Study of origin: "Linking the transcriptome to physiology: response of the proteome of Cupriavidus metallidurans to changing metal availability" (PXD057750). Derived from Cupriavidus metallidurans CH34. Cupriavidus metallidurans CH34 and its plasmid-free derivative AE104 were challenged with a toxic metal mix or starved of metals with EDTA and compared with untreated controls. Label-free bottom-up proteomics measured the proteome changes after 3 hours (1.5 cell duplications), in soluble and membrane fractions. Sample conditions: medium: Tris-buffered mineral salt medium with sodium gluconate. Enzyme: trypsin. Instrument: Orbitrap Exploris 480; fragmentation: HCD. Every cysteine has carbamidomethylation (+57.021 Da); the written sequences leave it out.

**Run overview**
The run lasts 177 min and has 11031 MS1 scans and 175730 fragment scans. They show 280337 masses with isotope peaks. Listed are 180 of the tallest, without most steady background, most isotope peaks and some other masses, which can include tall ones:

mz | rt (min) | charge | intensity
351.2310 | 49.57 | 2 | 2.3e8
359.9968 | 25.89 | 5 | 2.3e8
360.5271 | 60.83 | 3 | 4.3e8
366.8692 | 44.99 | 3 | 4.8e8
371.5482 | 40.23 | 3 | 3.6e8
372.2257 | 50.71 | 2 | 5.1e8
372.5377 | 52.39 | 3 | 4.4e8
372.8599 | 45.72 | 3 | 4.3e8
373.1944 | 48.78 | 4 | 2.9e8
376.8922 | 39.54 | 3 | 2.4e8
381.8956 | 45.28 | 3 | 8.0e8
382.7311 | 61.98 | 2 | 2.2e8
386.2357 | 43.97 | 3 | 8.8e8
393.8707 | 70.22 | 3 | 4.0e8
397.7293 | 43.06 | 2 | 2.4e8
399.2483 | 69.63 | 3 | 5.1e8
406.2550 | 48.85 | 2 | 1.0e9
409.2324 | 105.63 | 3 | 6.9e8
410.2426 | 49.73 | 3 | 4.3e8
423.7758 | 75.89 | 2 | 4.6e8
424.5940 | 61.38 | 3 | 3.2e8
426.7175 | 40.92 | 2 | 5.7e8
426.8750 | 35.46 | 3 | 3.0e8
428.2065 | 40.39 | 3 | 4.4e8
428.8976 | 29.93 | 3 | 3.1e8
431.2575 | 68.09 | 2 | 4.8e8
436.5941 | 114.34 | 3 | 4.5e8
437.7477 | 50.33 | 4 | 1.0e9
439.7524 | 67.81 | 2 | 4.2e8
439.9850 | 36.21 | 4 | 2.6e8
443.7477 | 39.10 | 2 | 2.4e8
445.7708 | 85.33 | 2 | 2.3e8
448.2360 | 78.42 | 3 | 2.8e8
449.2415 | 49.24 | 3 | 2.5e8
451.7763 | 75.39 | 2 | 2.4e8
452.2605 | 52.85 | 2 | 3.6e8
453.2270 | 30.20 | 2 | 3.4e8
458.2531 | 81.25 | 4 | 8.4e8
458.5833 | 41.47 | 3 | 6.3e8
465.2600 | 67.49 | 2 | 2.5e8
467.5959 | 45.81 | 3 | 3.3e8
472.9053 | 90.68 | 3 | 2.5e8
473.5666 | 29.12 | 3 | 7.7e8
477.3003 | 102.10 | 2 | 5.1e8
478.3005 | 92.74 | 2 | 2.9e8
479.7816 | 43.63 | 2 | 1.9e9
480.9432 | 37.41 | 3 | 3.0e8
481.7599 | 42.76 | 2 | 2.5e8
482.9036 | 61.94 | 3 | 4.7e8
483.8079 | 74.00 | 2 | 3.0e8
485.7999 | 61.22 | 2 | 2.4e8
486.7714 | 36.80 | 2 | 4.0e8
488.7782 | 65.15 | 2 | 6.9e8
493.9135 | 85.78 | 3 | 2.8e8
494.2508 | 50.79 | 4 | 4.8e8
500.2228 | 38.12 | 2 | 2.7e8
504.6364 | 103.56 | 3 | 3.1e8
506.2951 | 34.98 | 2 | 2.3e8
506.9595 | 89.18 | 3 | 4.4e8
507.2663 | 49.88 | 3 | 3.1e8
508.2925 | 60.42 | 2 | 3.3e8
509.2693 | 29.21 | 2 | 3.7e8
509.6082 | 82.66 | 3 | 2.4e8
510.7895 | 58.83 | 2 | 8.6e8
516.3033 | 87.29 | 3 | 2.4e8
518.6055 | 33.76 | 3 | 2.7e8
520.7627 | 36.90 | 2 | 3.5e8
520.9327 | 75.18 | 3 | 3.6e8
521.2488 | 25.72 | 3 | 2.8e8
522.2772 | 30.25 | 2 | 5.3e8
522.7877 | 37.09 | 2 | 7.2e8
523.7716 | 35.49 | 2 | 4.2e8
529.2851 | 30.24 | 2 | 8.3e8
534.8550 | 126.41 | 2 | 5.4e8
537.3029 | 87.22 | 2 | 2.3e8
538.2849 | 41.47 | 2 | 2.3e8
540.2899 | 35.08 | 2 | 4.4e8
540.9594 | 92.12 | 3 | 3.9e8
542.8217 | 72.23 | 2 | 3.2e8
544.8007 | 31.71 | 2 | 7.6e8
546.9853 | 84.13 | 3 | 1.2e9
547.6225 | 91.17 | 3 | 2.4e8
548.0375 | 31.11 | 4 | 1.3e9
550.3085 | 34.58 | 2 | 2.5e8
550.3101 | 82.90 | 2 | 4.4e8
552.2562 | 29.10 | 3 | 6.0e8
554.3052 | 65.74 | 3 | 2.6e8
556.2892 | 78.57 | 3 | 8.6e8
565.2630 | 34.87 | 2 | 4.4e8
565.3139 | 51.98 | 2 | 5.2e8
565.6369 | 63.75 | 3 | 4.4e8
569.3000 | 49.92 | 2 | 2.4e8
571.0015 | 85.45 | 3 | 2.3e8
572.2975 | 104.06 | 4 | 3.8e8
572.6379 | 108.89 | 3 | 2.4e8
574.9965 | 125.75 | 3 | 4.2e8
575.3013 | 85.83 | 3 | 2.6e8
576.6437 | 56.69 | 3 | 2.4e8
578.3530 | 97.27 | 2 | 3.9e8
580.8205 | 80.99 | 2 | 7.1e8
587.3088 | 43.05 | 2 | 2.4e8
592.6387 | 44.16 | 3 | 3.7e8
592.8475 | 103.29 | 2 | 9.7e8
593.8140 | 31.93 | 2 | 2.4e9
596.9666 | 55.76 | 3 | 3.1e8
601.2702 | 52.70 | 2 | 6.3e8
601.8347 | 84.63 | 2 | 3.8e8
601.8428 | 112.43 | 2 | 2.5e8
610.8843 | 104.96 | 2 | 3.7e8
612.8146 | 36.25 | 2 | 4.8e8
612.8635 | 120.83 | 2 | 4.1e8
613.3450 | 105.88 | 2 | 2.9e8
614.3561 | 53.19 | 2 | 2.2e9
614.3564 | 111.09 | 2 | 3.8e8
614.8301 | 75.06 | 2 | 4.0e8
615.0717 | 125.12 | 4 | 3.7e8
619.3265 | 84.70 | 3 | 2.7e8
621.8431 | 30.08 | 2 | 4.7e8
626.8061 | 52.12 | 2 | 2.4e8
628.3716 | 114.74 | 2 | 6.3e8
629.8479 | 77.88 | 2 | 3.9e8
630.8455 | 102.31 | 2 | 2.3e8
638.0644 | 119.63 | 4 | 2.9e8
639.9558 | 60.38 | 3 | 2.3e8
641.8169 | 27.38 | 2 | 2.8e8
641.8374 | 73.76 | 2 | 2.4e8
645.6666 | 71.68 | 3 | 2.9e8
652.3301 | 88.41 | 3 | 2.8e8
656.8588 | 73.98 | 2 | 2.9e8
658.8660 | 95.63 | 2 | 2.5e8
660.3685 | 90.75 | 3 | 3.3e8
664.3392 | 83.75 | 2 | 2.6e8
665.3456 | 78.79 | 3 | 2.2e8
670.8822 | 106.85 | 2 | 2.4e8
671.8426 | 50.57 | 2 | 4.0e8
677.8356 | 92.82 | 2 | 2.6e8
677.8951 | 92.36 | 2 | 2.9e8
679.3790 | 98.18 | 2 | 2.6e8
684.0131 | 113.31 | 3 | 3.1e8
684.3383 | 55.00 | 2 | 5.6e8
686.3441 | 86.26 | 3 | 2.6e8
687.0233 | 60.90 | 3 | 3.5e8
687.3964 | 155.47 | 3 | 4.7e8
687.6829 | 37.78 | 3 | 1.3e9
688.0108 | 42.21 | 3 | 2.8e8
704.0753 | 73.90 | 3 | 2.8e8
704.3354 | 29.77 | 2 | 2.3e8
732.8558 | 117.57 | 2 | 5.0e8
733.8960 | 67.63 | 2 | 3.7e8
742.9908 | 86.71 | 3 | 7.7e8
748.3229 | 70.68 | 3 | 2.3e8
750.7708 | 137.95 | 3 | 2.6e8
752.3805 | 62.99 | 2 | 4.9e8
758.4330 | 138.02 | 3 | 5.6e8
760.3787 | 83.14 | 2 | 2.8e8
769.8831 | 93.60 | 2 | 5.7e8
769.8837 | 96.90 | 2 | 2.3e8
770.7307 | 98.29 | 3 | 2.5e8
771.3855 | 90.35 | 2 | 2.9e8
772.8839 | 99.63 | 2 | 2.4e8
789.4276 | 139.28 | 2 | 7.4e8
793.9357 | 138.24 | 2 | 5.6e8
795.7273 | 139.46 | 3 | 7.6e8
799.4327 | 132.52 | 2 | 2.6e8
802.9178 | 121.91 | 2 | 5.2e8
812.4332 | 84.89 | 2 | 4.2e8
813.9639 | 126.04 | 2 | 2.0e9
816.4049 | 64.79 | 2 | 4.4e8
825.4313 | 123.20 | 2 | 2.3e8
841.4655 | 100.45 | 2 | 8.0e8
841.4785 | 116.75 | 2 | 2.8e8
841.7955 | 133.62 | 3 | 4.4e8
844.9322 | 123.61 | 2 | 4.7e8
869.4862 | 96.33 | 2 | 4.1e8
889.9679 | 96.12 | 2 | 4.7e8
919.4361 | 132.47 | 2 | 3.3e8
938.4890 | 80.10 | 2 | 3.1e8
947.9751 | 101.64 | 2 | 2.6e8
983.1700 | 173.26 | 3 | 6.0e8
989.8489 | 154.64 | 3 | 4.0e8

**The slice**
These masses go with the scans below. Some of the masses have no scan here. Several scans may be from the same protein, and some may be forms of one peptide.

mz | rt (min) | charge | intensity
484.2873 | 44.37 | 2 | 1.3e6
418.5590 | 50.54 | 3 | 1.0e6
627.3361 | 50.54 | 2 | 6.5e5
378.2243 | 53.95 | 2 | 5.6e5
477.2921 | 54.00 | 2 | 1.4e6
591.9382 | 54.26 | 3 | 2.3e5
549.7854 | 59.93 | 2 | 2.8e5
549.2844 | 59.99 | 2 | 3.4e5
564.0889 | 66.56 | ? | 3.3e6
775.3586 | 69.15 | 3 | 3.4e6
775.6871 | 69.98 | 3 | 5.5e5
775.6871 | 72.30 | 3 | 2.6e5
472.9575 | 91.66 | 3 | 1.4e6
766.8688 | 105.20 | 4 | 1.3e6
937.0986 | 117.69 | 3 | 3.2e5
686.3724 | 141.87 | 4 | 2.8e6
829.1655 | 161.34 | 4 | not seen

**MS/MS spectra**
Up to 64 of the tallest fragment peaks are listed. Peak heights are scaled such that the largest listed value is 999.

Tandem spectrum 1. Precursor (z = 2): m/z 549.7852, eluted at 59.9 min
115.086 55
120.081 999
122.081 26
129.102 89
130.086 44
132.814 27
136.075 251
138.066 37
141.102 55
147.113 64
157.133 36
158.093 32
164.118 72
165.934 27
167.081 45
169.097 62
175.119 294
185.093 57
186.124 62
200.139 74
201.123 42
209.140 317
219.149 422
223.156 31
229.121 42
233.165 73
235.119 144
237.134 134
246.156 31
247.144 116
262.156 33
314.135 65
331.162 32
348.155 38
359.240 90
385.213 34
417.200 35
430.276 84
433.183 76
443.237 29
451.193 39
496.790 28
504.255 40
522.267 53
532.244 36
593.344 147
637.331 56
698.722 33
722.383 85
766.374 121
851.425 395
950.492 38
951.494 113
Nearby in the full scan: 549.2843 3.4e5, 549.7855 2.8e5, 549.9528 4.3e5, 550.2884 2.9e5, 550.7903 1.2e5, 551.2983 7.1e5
Sequence: FVEEYALAR isolated at M+1 0.99
Ion assignments:
m/z 120.081: imm(F)
m/z 219.149: a2
m/z 851.425: y7
m/z 175.119: y1
m/z 136.075: imm(Y)
m/z 593.344: y5
m/z 247.144: b2
m/z 951.494: y8 M+1
m/z 359.240: y3
m/z 722.383: y6
m/z 430.276: y4
m/z 950.492: y8
m/z 158.093: y1-NH3
m/z 246.156: y2

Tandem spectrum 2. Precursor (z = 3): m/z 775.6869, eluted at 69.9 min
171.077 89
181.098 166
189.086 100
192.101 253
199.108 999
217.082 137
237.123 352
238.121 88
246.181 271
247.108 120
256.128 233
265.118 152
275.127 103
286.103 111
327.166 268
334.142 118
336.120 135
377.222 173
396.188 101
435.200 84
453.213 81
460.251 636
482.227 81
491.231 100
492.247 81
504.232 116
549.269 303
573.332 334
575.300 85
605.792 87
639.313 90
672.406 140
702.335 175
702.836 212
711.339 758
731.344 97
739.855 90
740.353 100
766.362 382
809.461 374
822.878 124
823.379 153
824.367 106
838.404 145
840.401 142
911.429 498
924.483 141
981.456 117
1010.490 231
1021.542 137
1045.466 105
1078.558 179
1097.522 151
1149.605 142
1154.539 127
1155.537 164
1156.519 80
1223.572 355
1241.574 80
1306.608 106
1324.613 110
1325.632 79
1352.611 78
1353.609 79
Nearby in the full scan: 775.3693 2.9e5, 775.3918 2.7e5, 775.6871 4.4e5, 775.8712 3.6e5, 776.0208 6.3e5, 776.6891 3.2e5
Sequence: YTSESLGDYCAGPN(deam)HVLPTSR 0.99
Ion assignments:
m/z 460.251: y4
m/z 809.461: y7
m/z 237.123: a2
m/z 573.332: y5
m/z 1078.558: y10
m/z 823.379: y15(2+) M+1
m/z 265.118: b2
m/z 1149.605: y11
m/z 924.483: y8
m/z 672.406: y6
m/z 1021.542: y9
m/z 336.120: int. GDY
m/z 822.878: y15(2+)
m/z 247.108: b2-H2O
m/z 334.142: b3-H2O
m/z 575.300: y11(2+)

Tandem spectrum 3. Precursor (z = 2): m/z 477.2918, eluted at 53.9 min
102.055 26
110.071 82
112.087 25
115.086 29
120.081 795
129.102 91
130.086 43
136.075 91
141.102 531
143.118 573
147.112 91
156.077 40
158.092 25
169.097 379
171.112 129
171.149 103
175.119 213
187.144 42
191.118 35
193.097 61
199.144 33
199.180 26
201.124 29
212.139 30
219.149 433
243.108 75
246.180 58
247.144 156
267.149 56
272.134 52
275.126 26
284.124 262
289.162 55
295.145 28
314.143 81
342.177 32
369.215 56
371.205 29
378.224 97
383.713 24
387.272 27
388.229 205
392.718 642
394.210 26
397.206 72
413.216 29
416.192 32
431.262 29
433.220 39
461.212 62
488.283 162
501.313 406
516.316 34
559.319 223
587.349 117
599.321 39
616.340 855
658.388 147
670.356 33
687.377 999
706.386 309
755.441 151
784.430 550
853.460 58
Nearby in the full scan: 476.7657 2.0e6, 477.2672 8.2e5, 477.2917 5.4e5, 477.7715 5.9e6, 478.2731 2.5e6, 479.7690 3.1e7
Sequence: VVPAAELVR 0.90
Ion assignments:
m/z 175.119: y1
m/z 755.441: y7
m/z 658.388: y6
m/z 587.349: y5
m/z 171.149: a2
m/z 378.224: y7(2+)
m/z 369.215: y7-H2O(2+)
m/z 516.316: y4
m/z 199.144: b2
m/z 387.272: y3
m/z 102.055: imm(E)
m/z 158.092: y1-NH3
m/z 112.087: imm(R-NH3)

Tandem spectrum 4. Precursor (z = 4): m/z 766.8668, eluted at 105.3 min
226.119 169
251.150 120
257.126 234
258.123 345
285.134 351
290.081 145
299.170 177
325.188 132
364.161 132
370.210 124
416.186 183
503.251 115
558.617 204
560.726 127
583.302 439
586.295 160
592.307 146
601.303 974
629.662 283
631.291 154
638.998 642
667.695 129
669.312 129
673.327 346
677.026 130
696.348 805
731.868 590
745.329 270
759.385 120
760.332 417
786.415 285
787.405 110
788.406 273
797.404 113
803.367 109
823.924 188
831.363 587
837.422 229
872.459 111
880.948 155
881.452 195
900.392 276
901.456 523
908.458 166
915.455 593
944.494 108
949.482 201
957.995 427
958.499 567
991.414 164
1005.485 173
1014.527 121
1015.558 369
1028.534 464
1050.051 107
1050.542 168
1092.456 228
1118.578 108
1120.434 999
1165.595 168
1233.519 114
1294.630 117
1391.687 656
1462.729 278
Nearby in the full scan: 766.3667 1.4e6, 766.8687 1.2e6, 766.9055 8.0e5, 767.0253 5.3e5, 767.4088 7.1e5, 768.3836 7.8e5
Sequence: VRDMEEACEIANAIAPEHLEISAENPR 0.99
Ion assignments:
m/z 1120.434: b9
m/z 696.348: y12(2+)
m/z 1391.687: y12
m/z 915.455: y8
m/z 731.868: y13(2+)
m/z 831.363: b7
m/z 1028.534: y9
m/z 583.302: y10(2+)
m/z 760.332: b6
m/z 285.134: y5-NH3(2+)
m/z 673.327: y6
m/z 786.415: y7
m/z 1462.729: y13
m/z 788.406: y14(2+)
m/z 745.329: b13(2+)
m/z 257.126: int. ANA
m/z 881.452: y16(2+) M+1
m/z 823.924: y15(2+)
m/z 416.186: b7(2+)
m/z 299.170: int. IAN
m/z 1165.595: y10
m/z 991.414: b8
m/z 586.295: y5
m/z 880.948: y16(2+)
m/z 631.291: b5
m/z 290.081: int. CE
m/z 364.161: int. PEH
m/z 560.726: b9(2+)
m/z 370.210: int. IANA
m/z 251.150: int. HL
m/z 1294.630: y11
m/z 1233.519: b10
m/z 803.367: a7

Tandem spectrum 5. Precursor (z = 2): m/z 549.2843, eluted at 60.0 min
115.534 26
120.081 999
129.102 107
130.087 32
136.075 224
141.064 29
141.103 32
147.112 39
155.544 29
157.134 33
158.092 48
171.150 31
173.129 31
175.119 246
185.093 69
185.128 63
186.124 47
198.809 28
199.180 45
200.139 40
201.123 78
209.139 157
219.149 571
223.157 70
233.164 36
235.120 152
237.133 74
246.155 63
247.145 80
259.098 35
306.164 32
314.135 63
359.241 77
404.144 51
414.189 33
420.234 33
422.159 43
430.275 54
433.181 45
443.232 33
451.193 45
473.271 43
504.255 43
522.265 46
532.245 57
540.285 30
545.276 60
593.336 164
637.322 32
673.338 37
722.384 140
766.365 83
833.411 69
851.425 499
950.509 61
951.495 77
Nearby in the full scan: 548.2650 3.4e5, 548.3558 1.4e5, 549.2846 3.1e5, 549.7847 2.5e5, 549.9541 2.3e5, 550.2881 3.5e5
Sequence: FVEEYALAR 0.99
Ion assignments:
m/z 120.081: imm(F)
m/z 219.149: a2
m/z 851.425: y7
m/z 175.119: y1
m/z 136.075: imm(Y)
m/z 593.336: y5
m/z 722.384: y6
m/z 247.145: b2
m/z 359.241: y3
m/z 833.411: y7-H2O
m/z 185.128: int. AL
m/z 246.155: y2
m/z 430.275: y4
m/z 404.144: int. EEY-H2O
m/z 158.092: y1-NH3
m/z 422.159: int. EEY
m/z 157.134: int. AL-CO
m/z 540.285: prec-H2O(2+)

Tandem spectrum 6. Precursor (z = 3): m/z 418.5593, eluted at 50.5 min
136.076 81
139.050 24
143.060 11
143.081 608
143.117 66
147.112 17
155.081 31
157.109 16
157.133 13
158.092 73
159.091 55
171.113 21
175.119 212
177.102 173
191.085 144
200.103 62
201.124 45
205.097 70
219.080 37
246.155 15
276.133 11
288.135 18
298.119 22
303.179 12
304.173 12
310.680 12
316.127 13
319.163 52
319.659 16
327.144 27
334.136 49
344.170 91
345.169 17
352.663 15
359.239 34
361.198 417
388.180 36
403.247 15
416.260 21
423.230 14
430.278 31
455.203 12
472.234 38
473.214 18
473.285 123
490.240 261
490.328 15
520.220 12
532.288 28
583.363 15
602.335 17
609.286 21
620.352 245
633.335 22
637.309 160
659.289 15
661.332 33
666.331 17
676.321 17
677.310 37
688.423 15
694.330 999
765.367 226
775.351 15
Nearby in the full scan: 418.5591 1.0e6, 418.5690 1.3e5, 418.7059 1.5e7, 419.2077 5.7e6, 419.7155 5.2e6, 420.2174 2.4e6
Relative to scan 5, this peptide measures about 156.10 Da heavier. Recurring here: that scan's y1, y2, y3 and y4. Shifted by that mass: that scan's b2 to 403.247 (b3 here).
Sequence: RFVEEYALAR 0.90
Ion assignments:
m/z 175.119: y1
m/z 136.076: imm(Y)
m/z 158.092: y1-NH3
m/z 359.239: y3
m/z 661.332: b5
m/z 430.278: y4
m/z 532.288: b4
m/z 633.335: a5
m/z 157.109: y1-H2O
m/z 403.247: b3
m/z 246.155: y2
m/z 304.173: b2
Further peaks fit a co-eluting peptide: AAGFEWR, 2+, precursor 418.71. Ions: b2 143.081, b3 200.103, y2 361.198, y3 490.240, y4 637.309, y5 694.330, y6 765.367

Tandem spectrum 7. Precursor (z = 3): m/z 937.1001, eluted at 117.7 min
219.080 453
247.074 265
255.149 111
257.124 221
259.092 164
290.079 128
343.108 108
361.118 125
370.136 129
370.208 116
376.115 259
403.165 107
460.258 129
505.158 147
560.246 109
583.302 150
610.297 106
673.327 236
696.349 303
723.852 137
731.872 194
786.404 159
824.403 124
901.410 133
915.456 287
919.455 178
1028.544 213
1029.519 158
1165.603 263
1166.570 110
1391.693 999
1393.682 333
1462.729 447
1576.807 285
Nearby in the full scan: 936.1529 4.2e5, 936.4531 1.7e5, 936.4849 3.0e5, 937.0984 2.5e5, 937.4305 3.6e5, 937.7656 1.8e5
Relative to scan 4, the neutral mass is about 255.16 Da lighter. Shared peaks include that scan's y8, y9, y10, y10(2+), y12, y12(2+), y13 and y13(2+).
Sequence: DMEEACEIANAIAPEHLEISAENPR 0.90
Ion assignments:
m/z 1391.693: y12
m/z 219.080: a2
m/z 1462.729: y13
m/z 696.349: y12(2+)
m/z 915.456: y8
m/z 247.074: b2
m/z 1165.603: y10
m/z 376.115: b3
m/z 673.327: y6
m/z 257.124: int. ANA
m/z 1028.544: y9
m/z 731.872: y13(2+)
m/z 259.092: int. EE
m/z 786.404: y7
m/z 583.302: y10(2+)
m/z 505.158: b4
m/z 290.079: int. CE
m/z 361.118: int. EAC
m/z 370.208: int. IANA
m/z 255.149: y2-NH3
m/z 343.108: int. EAC-H2O
m/z 403.165: int. CEI

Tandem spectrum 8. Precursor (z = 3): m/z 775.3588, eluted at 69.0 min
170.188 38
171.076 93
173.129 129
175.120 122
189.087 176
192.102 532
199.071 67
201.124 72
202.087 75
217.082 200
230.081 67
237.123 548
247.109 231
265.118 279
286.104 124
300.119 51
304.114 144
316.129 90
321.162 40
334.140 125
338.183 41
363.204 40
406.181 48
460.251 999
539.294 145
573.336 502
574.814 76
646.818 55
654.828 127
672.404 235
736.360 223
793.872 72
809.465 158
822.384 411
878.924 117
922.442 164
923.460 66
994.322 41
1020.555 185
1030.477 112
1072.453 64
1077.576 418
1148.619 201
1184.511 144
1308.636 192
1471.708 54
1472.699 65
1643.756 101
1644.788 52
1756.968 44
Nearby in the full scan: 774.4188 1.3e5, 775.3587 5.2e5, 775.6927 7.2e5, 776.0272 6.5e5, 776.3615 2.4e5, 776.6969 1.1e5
Against scan 2, this peptide measures about 0.98 Da lighter. Recurring here: that scan's b2, y4, y5, y6 and y7. Shifted by that mass, divided by the ion's charge: scan 2's y9 to 1020.555, y10 to 1077.576, y11 to 1148.619, y11(2+) to 574.814, y15(2+) to 822.384.
Sequence: YTSESLGDYCAGPNHVLPTSR 0.99
Ion assignments:
m/z 460.251: y4
m/z 237.123: a2
m/z 573.336: y5
m/z 1077.576: y10
m/z 822.384: y15(2+)
m/z 265.118: b2
m/z 672.404: y6
m/z 247.109: b2-H2O
m/z 736.360: y13(2+)
m/z 1148.619: y11
m/z 217.082: int. SE
m/z 1308.636: y12
m/z 1020.555: y9
m/z 189.087: int. TS
m/z 922.442: y17(2+)
m/z 809.465: y7
m/z 539.294: y10(2+)
m/z 304.114: int. SES
m/z 173.129: int. SL-CO
m/z 654.828: y12(2+)
m/z 334.140: b3-H2O
m/z 286.104: int. SES-H2O
m/z 175.120: y1
m/z 878.924: y16(2+)
m/z 1030.477: y19(2+)
m/z 1643.756: y15
m/z 171.076: int. TS-H2O
m/z 574.814: y11(2+)
m/z 201.124: int. SL
m/z 793.872: y14(2+)
m/z 199.071: int. SE-H2O
m/z 1472.699: y13 M+1
m/z 1471.708: y13
m/z 406.181: int. GPNH

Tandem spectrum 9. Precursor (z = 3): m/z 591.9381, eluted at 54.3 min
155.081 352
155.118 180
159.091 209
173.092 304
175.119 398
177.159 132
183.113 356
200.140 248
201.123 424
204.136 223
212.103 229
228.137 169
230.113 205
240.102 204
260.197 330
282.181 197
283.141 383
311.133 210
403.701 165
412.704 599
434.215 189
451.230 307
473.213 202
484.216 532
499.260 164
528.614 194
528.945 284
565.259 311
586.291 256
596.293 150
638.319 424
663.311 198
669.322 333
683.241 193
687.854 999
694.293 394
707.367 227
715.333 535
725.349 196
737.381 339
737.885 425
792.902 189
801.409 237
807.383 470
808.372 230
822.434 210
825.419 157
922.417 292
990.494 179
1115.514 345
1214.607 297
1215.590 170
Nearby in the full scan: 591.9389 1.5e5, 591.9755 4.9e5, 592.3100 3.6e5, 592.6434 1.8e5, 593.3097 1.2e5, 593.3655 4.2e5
Sequence: SNDRLEHDLEMCVR 0.99
Ion assignments:
m/z 715.333: b6
m/z 484.216: b8(2+)
m/z 807.383: y6
m/z 175.119: y1
m/z 694.293: y5
m/z 565.259: y4
m/z 922.417: y7
m/z 586.291: b5
m/z 473.213: b4
m/z 434.215: y3
m/z 499.260: int. NDRL

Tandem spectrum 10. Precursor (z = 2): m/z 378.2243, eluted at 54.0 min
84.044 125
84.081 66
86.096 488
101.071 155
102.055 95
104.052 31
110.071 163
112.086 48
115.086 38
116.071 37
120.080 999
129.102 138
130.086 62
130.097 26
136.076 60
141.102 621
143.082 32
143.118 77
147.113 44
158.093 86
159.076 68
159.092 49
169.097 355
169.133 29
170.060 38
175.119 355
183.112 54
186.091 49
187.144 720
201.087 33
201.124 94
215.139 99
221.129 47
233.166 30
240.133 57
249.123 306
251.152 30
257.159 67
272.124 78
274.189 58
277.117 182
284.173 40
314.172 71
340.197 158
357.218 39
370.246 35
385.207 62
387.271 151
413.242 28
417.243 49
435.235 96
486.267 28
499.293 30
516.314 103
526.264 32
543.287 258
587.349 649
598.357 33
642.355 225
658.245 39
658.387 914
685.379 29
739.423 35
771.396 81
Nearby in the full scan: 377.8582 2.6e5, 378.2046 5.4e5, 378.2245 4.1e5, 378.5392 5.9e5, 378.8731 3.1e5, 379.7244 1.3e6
Against scan 3, this peptide measures about 198.13 Da lighter. Recurring here: that scan's y1, y3, y4, y5 and y6.
Sequence: PAAELVR 0.99
Ion assignments:
m/z 658.387: y6
m/z 587.349: y5
m/z 141.102: a2
m/z 86.096: imm(L/I)
m/z 169.097: b2
m/z 175.119: y1
m/z 387.271: y3
m/z 84.044: imm(E-H2O)
m/z 516.314: y4
m/z 102.055: imm(E)
m/z 158.093: y1-NH3
m/z 272.124: int. AAE
m/z 314.172: int. AEL
m/z 257.159: y2-NH3
m/z 385.207: int. AAEL
m/z 274.189: y2
m/z 240.133: b3
m/z 112.086: imm(R-NH3)
m/z 115.086: int. AA-CO
m/z 370.246: y3-NH3
m/z 201.087: int. AE
m/z 143.082: int. AA

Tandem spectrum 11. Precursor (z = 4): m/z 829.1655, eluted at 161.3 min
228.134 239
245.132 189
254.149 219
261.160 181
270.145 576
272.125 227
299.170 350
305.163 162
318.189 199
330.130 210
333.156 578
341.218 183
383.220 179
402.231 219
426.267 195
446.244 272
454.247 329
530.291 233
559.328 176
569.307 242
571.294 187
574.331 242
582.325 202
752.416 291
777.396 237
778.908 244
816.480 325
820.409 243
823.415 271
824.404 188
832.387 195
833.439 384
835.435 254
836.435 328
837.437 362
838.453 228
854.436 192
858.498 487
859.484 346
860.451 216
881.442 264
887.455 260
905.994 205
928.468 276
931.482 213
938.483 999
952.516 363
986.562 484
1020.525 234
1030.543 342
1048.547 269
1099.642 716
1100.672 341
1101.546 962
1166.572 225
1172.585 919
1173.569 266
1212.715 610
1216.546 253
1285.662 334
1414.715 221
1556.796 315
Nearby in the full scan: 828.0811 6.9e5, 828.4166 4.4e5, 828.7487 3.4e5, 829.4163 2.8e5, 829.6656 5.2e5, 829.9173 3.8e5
Sequence: SSLIEVSENGAQMLGQIAAELAYGEGLQAHAR 0.90
Ion assignments:
m/z 938.483: y9
m/z 1101.546: y10
m/z 1172.585: y11
m/z 270.145: b3-H2O
m/z 299.170: int. LGQ
m/z 1285.662: y12
m/z 454.247: y4
m/z 1556.796: y15
m/z 752.416: y7
m/z 881.442: y8
m/z 835.435: y16(2+)
m/z 778.908: y15(2+)
m/z 530.291: b5
m/z 272.125: int. AAE
m/z 1414.715: y13
m/z 383.220: y3

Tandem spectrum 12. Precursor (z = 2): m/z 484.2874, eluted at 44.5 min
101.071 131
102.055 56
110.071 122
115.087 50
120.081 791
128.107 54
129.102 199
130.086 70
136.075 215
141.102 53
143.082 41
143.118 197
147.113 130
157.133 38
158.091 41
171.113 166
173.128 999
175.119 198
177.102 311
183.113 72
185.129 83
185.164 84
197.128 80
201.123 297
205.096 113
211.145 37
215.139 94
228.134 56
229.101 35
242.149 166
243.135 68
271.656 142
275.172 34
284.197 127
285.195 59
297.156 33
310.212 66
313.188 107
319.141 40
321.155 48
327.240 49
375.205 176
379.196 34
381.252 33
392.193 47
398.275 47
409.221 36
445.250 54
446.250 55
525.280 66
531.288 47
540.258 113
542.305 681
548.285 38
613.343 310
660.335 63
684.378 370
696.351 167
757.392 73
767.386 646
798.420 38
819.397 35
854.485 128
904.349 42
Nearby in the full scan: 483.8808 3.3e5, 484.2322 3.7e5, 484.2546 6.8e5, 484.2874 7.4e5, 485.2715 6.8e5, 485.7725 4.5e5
Sequence: LGLAAPAGAAR 0.99
Ion assignments:
m/z 542.305: y6
m/z 684.378: y8
m/z 613.343: y7
m/z 175.119: y1
m/z 143.118: a2
m/z 171.113: b2
m/z 242.149: int. GLA
m/z 271.656: y6(2+)
m/z 854.485: y10
m/z 284.197: b3
m/z 313.188: int. GLAA
m/z 525.280: y6-NH3
m/z 445.250: y5
m/z 158.091: y1-NH3
m/z 297.156: int. APAG

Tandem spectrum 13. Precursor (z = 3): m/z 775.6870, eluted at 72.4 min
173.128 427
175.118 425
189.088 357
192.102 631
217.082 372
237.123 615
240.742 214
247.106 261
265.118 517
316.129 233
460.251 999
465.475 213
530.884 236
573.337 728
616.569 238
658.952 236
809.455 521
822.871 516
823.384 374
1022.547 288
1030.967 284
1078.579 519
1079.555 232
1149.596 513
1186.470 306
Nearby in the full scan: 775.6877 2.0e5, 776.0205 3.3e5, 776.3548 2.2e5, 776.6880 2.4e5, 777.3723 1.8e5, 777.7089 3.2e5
Same precursor as scan 2, but 2 min later. Recurring here: scan 2's b2, y4, y5, y7, y11 and y15(2+).
Sequence: YTSESLGDYCAGPN(deam)HVLPTSR 0.85
Ion assignments:
m/z 460.251: y4
m/z 573.337: y5
m/z 237.123: a2
m/z 809.455: y7
m/z 265.118: b2
m/z 822.871: y15(2+)
m/z 1149.596: y11
m/z 175.118: y1
m/z 217.082: int. SE
m/z 189.088: int. TS
m/z 1030.967: y19(2+)
m/z 247.106: b2-H2O

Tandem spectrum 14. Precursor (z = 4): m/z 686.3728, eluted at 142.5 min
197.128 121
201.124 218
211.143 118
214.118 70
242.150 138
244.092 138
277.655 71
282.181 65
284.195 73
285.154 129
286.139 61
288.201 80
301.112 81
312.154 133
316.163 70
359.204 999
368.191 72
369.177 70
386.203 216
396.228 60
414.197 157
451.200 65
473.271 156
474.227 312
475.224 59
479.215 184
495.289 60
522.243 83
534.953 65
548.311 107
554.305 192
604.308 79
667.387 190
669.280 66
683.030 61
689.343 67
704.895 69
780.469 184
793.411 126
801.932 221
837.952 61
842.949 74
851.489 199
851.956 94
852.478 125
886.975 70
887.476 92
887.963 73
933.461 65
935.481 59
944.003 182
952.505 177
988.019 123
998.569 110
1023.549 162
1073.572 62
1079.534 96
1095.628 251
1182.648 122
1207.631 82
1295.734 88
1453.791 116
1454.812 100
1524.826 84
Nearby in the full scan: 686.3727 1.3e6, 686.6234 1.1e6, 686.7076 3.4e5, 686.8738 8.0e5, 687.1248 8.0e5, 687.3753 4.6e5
Sequence: GADGLIAVAAGAGGHAGTLSPFALLHEIR 0.99
Ion assignments:
m/z 1095.628: y9
m/z 386.203: a5
m/z 851.489: y7
m/z 554.305: y4
m/z 667.387: y5
m/z 780.469: y6
m/z 944.003: y19-NH3(2+)
m/z 952.505: y19(2+)
m/z 1023.549: y21(2+)
m/z 414.197: b5
m/z 244.092: b3
m/z 242.150: int. AVA
m/z 988.019: y20(2+)
m/z 1182.648: y10
m/z 1453.791: y13
m/z 998.569: y8
m/z 548.311: y9(2+)
m/z 1295.734: y11
m/z 1524.826: y14
m/z 301.112: b4
m/z 288.201: y2
m/z 284.195: int. GLI
m/z 277.655: y4(2+)
m/z 316.163: int. PFA
m/z 286.139: int. DGL

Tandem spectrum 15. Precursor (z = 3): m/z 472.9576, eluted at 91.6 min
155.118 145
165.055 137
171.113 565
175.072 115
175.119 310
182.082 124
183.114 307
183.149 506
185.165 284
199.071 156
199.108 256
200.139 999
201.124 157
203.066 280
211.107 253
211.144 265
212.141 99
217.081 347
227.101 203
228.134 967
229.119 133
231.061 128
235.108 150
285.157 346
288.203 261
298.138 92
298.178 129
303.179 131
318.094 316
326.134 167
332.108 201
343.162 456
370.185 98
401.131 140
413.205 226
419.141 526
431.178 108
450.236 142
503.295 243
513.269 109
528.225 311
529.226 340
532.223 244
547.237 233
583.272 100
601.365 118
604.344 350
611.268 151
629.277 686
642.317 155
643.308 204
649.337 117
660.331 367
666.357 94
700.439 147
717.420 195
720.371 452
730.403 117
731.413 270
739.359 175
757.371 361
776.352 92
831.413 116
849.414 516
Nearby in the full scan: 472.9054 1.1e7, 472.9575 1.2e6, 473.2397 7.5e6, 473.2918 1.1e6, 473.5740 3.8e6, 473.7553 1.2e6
Sequence: YKVPIVITSLGAR 0.90
Ion assignments:
m/z 604.344: y6
m/z 175.119: y1
m/z 503.295: y5
m/z 717.420: y7
m/z 700.439: b6
m/z 303.179: y3
m/z 601.365: b5

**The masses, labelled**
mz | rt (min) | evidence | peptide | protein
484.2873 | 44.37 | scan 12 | LGLAAPAGAAR | 2-nitropropane dioxygenase, NPD (Q1LH30)
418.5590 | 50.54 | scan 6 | RFVEEYALAR | 2-nitropropane dioxygenase, NPD (Q1LH30)
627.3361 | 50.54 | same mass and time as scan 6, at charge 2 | RFVEEYALAR | 2-nitropropane dioxygenase, NPD (Q1LH30)
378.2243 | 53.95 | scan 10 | PAAELVR | 2-nitropropane dioxygenase, NPD (Q1LH30)
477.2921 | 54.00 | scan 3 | VVPAAELVR | 2-nitropropane dioxygenase, NPD (Q1LH30)
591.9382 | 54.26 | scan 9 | SNDRLEHDLEMCVR | 2-nitropropane dioxygenase, NPD (Q1LH30)
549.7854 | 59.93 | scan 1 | FVEEYALAR isolated at M+1 | 2-nitropropane dioxygenase, NPD (Q1LH30)
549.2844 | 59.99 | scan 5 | FVEEYALAR | 2-nitropropane dioxygenase, NPD (Q1LH30)
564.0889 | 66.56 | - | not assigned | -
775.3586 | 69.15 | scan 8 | YTSESLGDYCAGPNHVLPTSR | hisD
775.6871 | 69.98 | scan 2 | YTSESLGDYCAGPN(deam)HVLPTSR | hisD
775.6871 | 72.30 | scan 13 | YTSESLGDYCAGPN(deam)HVLPTSR | hisD
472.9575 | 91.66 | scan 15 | YKVPIVITSLGAR | 2-nitropropane dioxygenase, NPD (Q1LH30)
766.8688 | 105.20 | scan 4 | VRDMEEACEIANAIAPEHLEISAENPR | hisD
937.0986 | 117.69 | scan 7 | DMEEACEIANAIAPEHLEISAENPR | hisD
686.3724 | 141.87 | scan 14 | GADGLIAVAAGAGGHAGTLSPFALLHEIR | 2-nitropropane dioxygenase, NPD (Q1LH30)
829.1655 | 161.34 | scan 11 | SSLIEVSENGAQMLGQIAAELAYGEGLQAHAR | hisD

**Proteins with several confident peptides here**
- Scans 1, 3, 5, 6, 9, 10, 12, 14 and 15: 8 peptides of 2-nitropropane dioxygenase, NPD (Rmet_3674, Q1LH30). These scans cover residues 86-112, 143-171, 293-311 and 314-324 of its 329 residues.
- Scans 2, 4, 7, 8, 11 and 13: 4 peptides of Histidinol dehydrogenase (hisD, Q1LIA6). These scans cover residues 325-351, 368-388 and 405-436 of its 444 residues.